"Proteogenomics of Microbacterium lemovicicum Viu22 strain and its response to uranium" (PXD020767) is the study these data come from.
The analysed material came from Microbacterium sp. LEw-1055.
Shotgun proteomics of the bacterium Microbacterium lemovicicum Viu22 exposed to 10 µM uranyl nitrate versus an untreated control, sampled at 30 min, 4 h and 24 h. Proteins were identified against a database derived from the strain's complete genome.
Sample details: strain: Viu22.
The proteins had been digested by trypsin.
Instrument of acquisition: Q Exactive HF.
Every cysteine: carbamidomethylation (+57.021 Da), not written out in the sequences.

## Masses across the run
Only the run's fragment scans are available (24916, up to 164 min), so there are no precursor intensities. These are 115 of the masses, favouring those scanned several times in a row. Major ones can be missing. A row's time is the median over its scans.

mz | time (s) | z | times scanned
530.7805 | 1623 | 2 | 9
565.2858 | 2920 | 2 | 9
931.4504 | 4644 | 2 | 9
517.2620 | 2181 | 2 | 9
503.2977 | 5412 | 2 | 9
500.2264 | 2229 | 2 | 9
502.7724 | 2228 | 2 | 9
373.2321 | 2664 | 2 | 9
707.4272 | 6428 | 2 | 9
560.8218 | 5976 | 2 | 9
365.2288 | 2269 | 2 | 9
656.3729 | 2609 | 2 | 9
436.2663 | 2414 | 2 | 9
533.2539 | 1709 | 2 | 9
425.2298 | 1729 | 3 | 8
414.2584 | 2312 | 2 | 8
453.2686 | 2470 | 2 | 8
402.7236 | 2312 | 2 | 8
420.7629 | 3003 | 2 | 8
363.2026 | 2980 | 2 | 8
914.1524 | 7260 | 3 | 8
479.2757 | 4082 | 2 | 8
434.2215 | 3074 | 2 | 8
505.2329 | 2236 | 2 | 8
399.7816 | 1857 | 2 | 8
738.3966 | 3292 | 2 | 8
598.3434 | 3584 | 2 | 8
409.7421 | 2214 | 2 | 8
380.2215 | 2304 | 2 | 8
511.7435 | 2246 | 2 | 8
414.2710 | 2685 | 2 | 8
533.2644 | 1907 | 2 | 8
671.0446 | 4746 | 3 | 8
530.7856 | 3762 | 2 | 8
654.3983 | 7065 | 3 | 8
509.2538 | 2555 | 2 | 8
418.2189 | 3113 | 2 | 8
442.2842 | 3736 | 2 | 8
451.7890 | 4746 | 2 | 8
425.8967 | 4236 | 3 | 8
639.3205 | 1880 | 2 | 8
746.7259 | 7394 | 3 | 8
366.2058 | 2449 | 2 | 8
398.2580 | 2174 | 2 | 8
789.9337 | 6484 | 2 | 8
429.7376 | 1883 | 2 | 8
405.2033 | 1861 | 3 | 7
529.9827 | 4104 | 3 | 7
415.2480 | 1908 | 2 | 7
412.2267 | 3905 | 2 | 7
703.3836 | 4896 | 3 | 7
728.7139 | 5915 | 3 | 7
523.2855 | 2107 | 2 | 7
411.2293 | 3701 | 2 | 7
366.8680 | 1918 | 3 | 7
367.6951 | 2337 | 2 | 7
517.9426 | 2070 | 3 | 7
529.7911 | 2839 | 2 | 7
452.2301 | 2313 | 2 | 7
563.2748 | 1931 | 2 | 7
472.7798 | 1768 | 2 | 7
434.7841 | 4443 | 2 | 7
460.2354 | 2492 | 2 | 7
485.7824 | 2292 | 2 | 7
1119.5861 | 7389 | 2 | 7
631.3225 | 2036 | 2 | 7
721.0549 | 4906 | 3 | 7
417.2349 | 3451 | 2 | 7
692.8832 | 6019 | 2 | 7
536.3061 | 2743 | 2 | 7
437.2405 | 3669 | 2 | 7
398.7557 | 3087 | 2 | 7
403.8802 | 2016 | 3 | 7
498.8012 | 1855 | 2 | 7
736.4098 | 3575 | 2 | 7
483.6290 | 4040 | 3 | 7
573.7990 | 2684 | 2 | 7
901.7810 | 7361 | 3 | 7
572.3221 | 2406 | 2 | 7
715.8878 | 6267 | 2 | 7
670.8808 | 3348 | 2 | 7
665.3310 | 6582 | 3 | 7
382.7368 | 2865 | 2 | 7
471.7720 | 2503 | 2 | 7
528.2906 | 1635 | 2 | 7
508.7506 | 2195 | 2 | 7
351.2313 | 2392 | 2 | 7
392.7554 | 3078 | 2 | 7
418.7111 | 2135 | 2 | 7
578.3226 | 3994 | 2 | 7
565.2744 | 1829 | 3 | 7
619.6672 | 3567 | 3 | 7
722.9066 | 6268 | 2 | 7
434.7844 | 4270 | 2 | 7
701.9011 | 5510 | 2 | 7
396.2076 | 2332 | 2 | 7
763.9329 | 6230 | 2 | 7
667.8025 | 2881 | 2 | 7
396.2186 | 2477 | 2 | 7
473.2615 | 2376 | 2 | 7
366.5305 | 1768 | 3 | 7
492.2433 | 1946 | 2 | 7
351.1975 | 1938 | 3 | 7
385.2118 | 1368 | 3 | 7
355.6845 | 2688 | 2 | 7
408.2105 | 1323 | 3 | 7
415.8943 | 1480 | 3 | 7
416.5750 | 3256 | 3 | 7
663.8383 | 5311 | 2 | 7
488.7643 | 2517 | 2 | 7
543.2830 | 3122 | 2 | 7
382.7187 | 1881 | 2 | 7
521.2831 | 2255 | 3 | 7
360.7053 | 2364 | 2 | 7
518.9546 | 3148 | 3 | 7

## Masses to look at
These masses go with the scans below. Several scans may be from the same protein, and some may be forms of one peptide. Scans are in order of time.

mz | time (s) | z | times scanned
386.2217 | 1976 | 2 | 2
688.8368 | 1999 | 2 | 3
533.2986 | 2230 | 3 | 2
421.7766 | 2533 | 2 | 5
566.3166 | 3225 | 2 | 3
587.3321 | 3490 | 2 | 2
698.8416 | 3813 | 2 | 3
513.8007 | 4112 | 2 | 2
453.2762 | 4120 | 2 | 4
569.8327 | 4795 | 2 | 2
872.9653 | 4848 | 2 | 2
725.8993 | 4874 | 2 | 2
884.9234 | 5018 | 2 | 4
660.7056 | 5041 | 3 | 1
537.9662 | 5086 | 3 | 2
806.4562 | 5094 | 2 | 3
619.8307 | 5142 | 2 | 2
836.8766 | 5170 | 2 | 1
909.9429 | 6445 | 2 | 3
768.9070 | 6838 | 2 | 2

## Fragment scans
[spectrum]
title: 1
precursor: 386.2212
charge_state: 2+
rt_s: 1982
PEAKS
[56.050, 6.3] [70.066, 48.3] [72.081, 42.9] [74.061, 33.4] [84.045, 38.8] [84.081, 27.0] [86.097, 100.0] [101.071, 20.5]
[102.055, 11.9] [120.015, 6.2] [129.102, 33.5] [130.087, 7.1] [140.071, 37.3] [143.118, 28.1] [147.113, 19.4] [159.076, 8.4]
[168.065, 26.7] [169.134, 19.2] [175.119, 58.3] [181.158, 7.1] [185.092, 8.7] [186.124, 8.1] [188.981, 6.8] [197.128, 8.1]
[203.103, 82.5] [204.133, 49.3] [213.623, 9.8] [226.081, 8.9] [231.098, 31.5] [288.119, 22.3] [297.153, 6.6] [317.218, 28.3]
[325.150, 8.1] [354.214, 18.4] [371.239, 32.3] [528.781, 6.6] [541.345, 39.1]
Peptide: TEGLPVR 0.90
Ions assigned: {"immonium L/I": 86.10, "a2": 203.10, "y1": 175.12, "immonium P": 70.07, "immonium V": 72.08, "y5": 541.35, "immonium E-H2O": 84.05, "a1": 74.06, "y3": 371.24, "b2": 231.10, "b3": 288.12, "int PV-CO": 169.13, "y3-NH3": 354.21, "immonium E": 102.06, "int PV": 197.13}

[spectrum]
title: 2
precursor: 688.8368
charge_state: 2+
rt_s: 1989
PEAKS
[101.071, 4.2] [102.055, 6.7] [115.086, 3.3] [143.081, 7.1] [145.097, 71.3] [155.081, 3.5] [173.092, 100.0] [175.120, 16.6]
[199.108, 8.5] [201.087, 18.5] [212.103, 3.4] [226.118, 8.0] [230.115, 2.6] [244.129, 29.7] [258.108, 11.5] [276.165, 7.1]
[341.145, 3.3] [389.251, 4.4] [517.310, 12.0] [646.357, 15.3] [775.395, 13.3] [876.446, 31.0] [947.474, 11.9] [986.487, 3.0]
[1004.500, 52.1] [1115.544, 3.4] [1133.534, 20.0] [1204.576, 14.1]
Peptide: TAAEGATEEQLTR 0.99
Ions assigned: {"b2": 173.09, "a2": 145.10, "y9": 1004.50, "y7": 876.45, "b3": 244.13, "y10": 1133.53, "int AE": 201.09, "y1": 175.12, "y5": 646.36, "y11": 1204.58, "y6": 775.40, "y4": 517.31, "y8": 947.47, "int EQ": 258.11, "b3-H2O": 226.12, "int AA": 143.08, "y2": 276.17, "immonium E": 102.06, "y3": 389.25, "immonium Q": 101.07, "b2-H2O": 155.08, "int GAT-H2O": 212.10, "y10-H2O": 1115.54, "int AA-CO": 115.09, "y9-H2O": 986.49, "int GAT": 230.12}

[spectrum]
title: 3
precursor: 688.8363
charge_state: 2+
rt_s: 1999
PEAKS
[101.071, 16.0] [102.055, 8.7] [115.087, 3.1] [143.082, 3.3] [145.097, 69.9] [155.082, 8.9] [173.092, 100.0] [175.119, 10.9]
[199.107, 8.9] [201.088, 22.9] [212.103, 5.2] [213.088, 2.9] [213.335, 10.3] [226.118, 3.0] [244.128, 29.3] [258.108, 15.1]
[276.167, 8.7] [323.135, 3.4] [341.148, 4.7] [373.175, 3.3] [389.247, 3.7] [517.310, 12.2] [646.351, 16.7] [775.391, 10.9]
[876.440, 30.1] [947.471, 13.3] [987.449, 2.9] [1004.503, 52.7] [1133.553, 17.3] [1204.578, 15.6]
Same precursor as scan 2 and at about the same time. The peaks in common include scan 2's y4, y5, y6, y7, y8, y9, y10 and y11.
Peptide: TAAEGATEEQLTR 0.99
Ions assigned: {"b2": 173.09, "a2": 145.10, "y9": 1004.50, "y7": 876.44, "b3": 244.13, "int AE": 201.09, "y10": 1133.55, "y5": 646.35, "immonium Q": 101.07, "y11": 1204.58, "int EQ": 258.11, "y8": 947.47, "y4": 517.31, "y6": 775.39, "y1": 175.12, "b2-H2O": 155.08, "y2": 276.17, "immonium E": 102.06, "y3": 389.25, "b4": 373.18, "int AA": 143.08, "int AA-CO": 115.09, "b3-H2O": 226.12}

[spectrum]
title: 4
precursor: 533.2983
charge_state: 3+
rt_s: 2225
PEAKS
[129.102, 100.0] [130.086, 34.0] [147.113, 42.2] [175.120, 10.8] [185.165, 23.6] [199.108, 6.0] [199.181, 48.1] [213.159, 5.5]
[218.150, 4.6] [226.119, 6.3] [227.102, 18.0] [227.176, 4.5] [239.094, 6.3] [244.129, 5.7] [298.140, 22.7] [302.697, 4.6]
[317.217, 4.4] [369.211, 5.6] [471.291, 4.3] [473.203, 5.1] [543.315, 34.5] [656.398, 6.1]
Peptide: LIKDNDDKLPEAVK 0.90
Ions assigned: {"y1-H2O": 129.10, "a2": 199.18, "y1": 147.11, "y5": 543.32, "y1-NH3": 130.09, "int PEA": 298.14, "int PE": 227.10, "y6": 656.40, "int PE-CO": 199.11, "int KD": 244.13, "b2": 227.18, "y3": 317.22}

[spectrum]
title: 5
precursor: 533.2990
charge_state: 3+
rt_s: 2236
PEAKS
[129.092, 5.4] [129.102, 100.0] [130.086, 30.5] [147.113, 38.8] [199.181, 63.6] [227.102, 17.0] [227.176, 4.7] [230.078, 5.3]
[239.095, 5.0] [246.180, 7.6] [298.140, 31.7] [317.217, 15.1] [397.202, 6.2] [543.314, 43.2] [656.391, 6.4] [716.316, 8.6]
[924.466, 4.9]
Same precursor as scan 4 and at about the same time. The peaks in common include scan 4's b2, y1, y3, y5 and y6.
Peptide: LIKDNDDKLPEAVK 0.90
Ions assigned: {"y1-H2O": 129.10, "a2": 199.18, "y5": 543.31, "y1": 147.11, "int PEA": 298.14, "y1-NH3": 130.09, "int PE": 227.10, "y3": 317.22, "y2": 246.18, "y6": 656.39, "int DN": 230.08, "b8-H2O": 924.47, "b2": 227.18}

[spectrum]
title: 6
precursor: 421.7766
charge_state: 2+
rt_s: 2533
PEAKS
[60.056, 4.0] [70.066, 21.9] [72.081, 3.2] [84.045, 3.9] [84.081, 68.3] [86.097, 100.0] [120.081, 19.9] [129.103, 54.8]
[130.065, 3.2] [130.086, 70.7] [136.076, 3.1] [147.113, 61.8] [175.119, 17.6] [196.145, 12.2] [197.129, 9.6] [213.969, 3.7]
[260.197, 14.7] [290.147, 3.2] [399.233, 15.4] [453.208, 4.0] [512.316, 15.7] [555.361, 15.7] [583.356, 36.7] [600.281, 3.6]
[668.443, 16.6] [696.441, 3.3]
Peptide: RIELALK 0.95
Ions assigned: {"immonium L/I": 86.10, "y1-NH3": 130.09, "immonium K-NH3": 84.08, "y1": 147.11, "y1-H2O": 129.10, "b5": 583.36, "a6": 668.44, "b4": 512.32, "a5": 555.36, "b3": 399.23, "y2": 260.20, "immonium E-H2O": 84.05, "b6": 696.44}

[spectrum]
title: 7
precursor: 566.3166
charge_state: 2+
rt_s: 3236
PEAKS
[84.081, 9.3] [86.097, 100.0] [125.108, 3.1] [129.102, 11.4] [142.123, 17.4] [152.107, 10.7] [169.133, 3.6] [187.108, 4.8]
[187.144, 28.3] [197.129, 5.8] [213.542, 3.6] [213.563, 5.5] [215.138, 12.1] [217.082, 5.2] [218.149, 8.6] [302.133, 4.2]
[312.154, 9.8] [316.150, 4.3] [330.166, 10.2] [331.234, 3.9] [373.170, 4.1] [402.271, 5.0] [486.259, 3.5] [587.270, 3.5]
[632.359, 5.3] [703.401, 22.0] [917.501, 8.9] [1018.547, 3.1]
Peptide: LTDVATEALAK 0.99
Ions assigned: {"immonium L/I": 86.10, "a2": 187.14, "y7": 703.40, "b2": 215.14, "y1-H2O": 129.10, "b3": 330.17, "b3-H2O": 312.15, "immonium K-NH3": 84.08, "y9": 917.50, "y2": 218.15, "b2-H2O": 197.13, "y6": 632.36, "int TD": 217.08, "y4": 402.27, "int TDV": 316.15, "int ATE": 302.13, "int ATEA": 373.17, "y3": 331.23, "y10": 1018.55}

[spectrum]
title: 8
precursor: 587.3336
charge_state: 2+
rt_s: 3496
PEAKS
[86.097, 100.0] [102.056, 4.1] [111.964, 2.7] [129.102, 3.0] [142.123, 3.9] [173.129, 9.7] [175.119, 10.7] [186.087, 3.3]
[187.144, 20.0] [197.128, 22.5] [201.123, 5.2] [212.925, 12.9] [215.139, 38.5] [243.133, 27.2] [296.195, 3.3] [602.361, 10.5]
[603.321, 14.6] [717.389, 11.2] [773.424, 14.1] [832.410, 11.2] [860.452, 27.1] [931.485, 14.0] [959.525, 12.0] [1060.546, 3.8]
Peptide: ITVSGLGQVGSR 0.90
Ions assigned: {"immonium L/I": 86.10, "b2": 215.14, "y9": 860.45, "b2-H2O": 197.13, "a2": 187.14, "y6": 603.32, "y8": 773.42, "y10": 959.53, "y1": 175.12, "int TV-CO": 173.13, "int TV": 201.12, "b3-H2O": 296.20, "int GQ": 186.09}
Probably mixed in: IEVDDSVQLR/2 at m/z 587.31, with b2 243.13, y5 602.36, y6 717.39, y7 832.41, y8 931.49

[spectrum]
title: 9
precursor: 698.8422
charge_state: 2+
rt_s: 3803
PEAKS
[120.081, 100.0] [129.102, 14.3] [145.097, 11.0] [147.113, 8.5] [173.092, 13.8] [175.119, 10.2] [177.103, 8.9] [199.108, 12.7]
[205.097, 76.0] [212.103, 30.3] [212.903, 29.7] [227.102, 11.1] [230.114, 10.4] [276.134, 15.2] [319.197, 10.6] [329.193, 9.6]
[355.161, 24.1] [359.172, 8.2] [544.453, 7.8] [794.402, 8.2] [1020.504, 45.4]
Peptide: FGATPEQAFEATK 0.99
Ions assigned: {"immonium F": 120.08, "b2": 205.10, "y9": 1020.50, "int GAT-H2O": 212.10, "int PEQ": 355.16, "b3": 276.13, "y1-H2O": 129.10, "int AT": 173.09, "int TP": 199.11, "int PE": 227.10, "int AT-CO": 145.10, "y3": 319.20, "int GAT": 230.11, "a2": 177.10, "y1": 147.11, "b4-H2O": 359.17, "y7": 794.40}

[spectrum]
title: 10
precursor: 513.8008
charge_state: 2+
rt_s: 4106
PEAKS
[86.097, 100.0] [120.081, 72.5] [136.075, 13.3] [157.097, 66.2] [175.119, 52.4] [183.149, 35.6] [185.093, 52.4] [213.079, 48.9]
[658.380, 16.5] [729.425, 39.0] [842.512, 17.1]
Peptide: SPLAEQLLR 0.99
Ions assigned: {"immonium L/I": 86.10, "a2": 157.10, "y1": 175.12, "b2": 185.09, "y6": 729.43, "y7": 842.51, "y5": 658.38}

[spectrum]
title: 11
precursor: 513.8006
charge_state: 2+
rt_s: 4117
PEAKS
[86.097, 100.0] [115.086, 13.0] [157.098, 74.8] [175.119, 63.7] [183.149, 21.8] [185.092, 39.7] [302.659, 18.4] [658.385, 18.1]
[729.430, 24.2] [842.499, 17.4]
The same precursor as scan 10 and at about the same time. Recurring here: scan 10's b2, y1, y5, y6 and y7.
Peptide: SPLAEQLLR 0.99
Ions assigned: {"immonium L/I": 86.10, "a2": 157.10, "y1": 175.12, "b2": 185.09, "y6": 729.43, "y5": 658.39, "y7": 842.50}

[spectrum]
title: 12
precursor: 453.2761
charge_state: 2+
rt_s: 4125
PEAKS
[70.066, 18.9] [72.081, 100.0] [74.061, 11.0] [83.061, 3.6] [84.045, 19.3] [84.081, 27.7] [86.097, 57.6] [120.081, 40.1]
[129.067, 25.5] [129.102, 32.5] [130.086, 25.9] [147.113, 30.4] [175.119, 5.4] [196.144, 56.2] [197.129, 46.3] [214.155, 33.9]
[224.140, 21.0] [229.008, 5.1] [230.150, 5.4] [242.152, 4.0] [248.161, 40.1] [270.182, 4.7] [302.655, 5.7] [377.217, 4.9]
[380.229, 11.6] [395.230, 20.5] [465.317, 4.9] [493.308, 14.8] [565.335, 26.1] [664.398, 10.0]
Peptide: QIVGLFTK 0.99
Ions assigned: {"immonium V": 72.08, "immonium L/I": 86.10, "y2": 248.16, "immonium F": 120.08, "a2": 214.16, "y1-H2O": 129.10, "y1": 147.11, "immonium K-NH3": 84.08, "y5": 565.34, "y1-NH3": 130.09, "b2-H2O": 224.14, "y3": 395.23, "immonium Q-NH3": 84.05, "b5-H2O": 493.31, "b4-H2O": 380.23, "immonium T": 74.06, "y6": 664.40, "y2-H2O": 230.15, "y3-H2O": 377.22, "int IVG": 270.18, "b2": 242.15}

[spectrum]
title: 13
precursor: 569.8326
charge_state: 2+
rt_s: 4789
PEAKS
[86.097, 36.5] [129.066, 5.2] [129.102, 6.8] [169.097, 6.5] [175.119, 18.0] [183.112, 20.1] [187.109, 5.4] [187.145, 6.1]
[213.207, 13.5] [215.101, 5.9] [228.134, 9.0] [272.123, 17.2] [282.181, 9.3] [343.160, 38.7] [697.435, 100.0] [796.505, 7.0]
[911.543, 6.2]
Peptide: AGVDVPALLQR 0.99
Ions assigned: {"y6": 697.44, "b4": 343.16, "immonium L/I": 86.10, "y1": 175.12, "int GVD": 272.12, "int PAL": 282.18, "b3": 228.13, "y7": 796.51, "int PA": 169.10, "int VD": 215.10, "int VD-CO": 187.11, "b2": 129.07}

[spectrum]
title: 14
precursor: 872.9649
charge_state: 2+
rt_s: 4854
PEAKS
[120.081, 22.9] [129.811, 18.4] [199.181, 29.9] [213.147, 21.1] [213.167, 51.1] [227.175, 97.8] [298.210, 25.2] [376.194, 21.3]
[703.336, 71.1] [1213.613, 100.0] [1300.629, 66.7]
Peptide: LLAFSPTAAAVPTEGGSR 0.90
Ions assigned: {"y13": 1213.61, "b2": 227.18, "y7": 703.34, "a2": 199.18, "b3": 298.21, "immonium F": 120.08, "y4": 376.19}

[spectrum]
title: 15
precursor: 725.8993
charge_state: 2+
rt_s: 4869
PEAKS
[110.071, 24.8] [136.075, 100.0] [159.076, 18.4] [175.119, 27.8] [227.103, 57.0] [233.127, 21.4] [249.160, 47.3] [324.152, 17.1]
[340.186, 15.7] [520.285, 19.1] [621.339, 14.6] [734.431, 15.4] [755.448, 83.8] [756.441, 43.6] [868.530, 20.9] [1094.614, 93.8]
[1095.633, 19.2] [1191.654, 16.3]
Peptide: TGTPPELPAEIIGR 0.90
Ions assigned: {"y10": 1094.61, "y7": 755.45, "y1": 175.12, "y8": 868.53, "b2": 159.08, "int PPE": 324.15, "y11": 1191.65, "int PEL": 340.19}

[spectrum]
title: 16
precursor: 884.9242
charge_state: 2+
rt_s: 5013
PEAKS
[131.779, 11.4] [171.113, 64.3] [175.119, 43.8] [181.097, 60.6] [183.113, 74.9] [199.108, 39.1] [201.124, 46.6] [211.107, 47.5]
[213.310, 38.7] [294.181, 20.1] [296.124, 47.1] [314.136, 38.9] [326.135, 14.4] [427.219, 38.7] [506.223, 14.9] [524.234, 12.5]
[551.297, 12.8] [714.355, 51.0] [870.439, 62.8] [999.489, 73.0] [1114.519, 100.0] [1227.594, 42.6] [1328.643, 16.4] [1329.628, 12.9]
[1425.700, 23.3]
Peptide: EVDPTLDEGVYTQFR 0.99
Ions assigned: {"y9": 1114.52, "y8": 999.49, "int PT-CO": 171.11, "y7": 870.44, "int PT-H2O": 181.10, "y5": 714.36, "b2-H2O": 211.11, "int DPT-H2O": 296.12, "a2": 201.12, "y1": 175.12, "y10": 1227.59, "int PT": 199.11, "int DPT": 314.14, "y7-NH3^2": 427.22, "y12": 1425.70, "y11": 1328.64, "b3-H2O": 326.14, "y4": 551.30, "b5-H2O": 524.23}

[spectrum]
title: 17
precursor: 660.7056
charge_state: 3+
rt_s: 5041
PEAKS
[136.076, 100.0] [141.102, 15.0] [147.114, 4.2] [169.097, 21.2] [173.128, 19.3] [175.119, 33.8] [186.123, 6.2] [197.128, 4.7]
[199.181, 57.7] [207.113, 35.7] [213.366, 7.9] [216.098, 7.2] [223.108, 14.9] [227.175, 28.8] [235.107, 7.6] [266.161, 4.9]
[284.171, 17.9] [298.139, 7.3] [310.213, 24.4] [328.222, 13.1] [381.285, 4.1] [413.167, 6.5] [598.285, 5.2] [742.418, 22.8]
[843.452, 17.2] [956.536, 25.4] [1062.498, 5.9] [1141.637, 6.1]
Peptide: LLTVPAEDGKLTPELIDR 0.90
Ions assigned: {"a2": 199.18, "y1": 175.12, "b2": 227.18, "y8": 956.54, "b3-H2O": 310.21, "y6": 742.42, "int PA": 169.10, "y7": 843.45, "int PA-CO": 141.10, "b3": 328.22, "int PAE": 298.14, "int PAED": 413.17, "int GK": 186.12, "y10": 1141.64, "int PAEDGK": 598.29, "int VP": 197.13}

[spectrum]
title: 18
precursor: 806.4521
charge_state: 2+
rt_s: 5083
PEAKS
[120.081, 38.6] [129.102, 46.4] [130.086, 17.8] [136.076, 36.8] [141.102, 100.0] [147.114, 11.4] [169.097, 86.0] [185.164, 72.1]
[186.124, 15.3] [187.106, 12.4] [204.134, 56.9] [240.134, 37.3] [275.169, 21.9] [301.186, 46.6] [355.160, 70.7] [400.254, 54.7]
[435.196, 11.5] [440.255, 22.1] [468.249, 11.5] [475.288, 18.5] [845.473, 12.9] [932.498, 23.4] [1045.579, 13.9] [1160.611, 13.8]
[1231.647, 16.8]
Peptide: VIPAADLSEQISLAGK 0.99
Ions assigned: {"a2": 185.16, "int PAAD": 355.16, "y2": 204.13, "y1-H2O": 129.10, "int PAA": 240.13, "y9": 932.50, "y3": 275.17, "y5": 475.29, "y1-NH3": 130.09, "y12": 1231.65, "y2-H2O": 186.12, "y10": 1045.58, "y11": 1160.61, "y8": 845.47, "y2-NH3": 187.11, "y1": 147.11}

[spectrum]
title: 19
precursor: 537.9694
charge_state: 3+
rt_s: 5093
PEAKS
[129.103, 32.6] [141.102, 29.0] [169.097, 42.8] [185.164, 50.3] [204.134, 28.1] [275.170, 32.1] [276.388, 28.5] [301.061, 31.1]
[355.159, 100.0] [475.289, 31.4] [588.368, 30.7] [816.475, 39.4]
Same neutral mass as scan 18, in a different charge state and at about the same time. Recurring here: scan 18's y2, y3 and y5.
Peptide: VIPAADLSEQISLAGK 0.90
Ions assigned: {"int PAAD": 355.16, "a2": 185.16, "y1-H2O": 129.10, "y3": 275.17, "y5": 475.29, "y6": 588.37, "y2": 204.13}

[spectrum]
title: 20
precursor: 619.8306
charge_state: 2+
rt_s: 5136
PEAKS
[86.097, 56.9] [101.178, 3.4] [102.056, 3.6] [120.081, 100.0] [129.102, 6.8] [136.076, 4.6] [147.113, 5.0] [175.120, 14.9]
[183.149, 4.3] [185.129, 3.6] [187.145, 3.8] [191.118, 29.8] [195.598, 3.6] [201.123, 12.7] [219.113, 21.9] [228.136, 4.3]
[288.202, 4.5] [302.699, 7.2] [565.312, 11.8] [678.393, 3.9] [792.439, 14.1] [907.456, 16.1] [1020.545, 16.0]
Peptide: FALDNINYIR 0.99
Ions assigned: {"immonium F": 120.08, "immonium L/I": 86.10, "a2": 191.12, "b2": 219.11, "y7": 907.46, "y8": 1020.55, "y1": 175.12, "y6": 792.44, "y4": 565.31, "immonium Y": 136.08, "y2": 288.20, "int NI": 228.14, "y5": 678.39, "int AL": 185.13}

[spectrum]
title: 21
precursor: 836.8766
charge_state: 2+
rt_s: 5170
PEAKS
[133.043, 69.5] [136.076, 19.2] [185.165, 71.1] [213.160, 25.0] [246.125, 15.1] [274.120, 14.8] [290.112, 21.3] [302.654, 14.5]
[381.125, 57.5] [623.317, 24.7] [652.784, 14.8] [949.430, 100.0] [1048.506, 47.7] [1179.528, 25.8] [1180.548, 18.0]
Peptide: GYCLMVGGPDEAFTR 0.90
Ions assigned: {"y9": 949.43, "immonium C(cam)": 133.04, "b3": 381.13, "y10": 1048.51, "y11": 1179.53, "y5": 623.32, "immonium Y": 136.08, "int CL-CO": 246.13, "int CL": 274.12}

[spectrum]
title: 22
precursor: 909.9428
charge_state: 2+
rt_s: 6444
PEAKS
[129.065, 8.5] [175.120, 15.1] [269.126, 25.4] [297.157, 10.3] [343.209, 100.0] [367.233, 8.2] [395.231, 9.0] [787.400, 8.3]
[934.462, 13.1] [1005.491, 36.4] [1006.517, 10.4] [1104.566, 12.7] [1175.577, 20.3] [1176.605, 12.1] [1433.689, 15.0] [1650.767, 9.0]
Peptide: AGASVEEAVAFLESDPAR 0.90
Ions assigned: {"y3": 343.21, "y9": 1005.49, "b4-H2O": 269.13, "y1": 175.12, "y13": 1433.69, "y8": 934.46, "y10": 1104.57, "b2": 129.07, "y7": 787.40}

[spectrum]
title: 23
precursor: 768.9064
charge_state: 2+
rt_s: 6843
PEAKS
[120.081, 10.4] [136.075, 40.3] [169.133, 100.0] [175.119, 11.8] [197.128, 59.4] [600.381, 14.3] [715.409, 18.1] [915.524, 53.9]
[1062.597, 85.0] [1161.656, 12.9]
Peptide: YDPVFSLDIAAIGR 0.90
Ions assigned: {"int PV-CO": 169.13, "y10": 1062.60, "int PV": 197.13, "y9": 915.52, "immonium Y": 136.08, "y7": 715.41, "y6": 600.38, "y11": 1161.66, "y1": 175.12, "immonium F": 120.08}

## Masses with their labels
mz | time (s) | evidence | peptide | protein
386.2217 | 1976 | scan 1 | TEGLPVR | -
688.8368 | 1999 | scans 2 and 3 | TAAEGATEEQLTR | Ribonuclease E (A0A147F1D5)
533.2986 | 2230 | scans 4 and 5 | LIKDNDDKLPEAVK | -
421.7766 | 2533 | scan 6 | RIELALK | Ribonuclease E (A0A147F1D5)
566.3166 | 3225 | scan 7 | LTDVATEALAK | -
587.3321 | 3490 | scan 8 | ITVSGLGQVGSR | -
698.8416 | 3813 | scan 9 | FGATPEQAFEATK | -
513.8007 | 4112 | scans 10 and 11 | SPLAEQLLR | -
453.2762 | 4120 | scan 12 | QIVGLFTK | -
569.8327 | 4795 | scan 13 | AGVDVPALLQR | -
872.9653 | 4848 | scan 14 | LLAFSPTAAAVPTEGGSR | -
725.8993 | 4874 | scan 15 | TGTPPELPAEIIGR | -
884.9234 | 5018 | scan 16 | EVDPTLDEGVYTQFR | -
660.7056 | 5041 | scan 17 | LLTVPAEDGKLTPELIDR | -
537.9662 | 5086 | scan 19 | VIPAADLSEQISLAGK | -
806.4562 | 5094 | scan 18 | VIPAADLSEQISLAGK | -
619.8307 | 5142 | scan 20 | FALDNINYIR | -
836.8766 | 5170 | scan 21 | GYCLMVGGPDEAFTR | -
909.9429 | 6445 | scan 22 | AGASVEEAVAFLESDPAR | -
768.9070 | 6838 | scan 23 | YDPVFSLDIAAIGR | -

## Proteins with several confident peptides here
- Scans 2, 3 and 6: 2 peptides of Ribonuclease E (NS220_00840, A0A147F1D5, Microbacterium testaceum). These scans cover residues 330-336 and 409-421 of its 828 residues.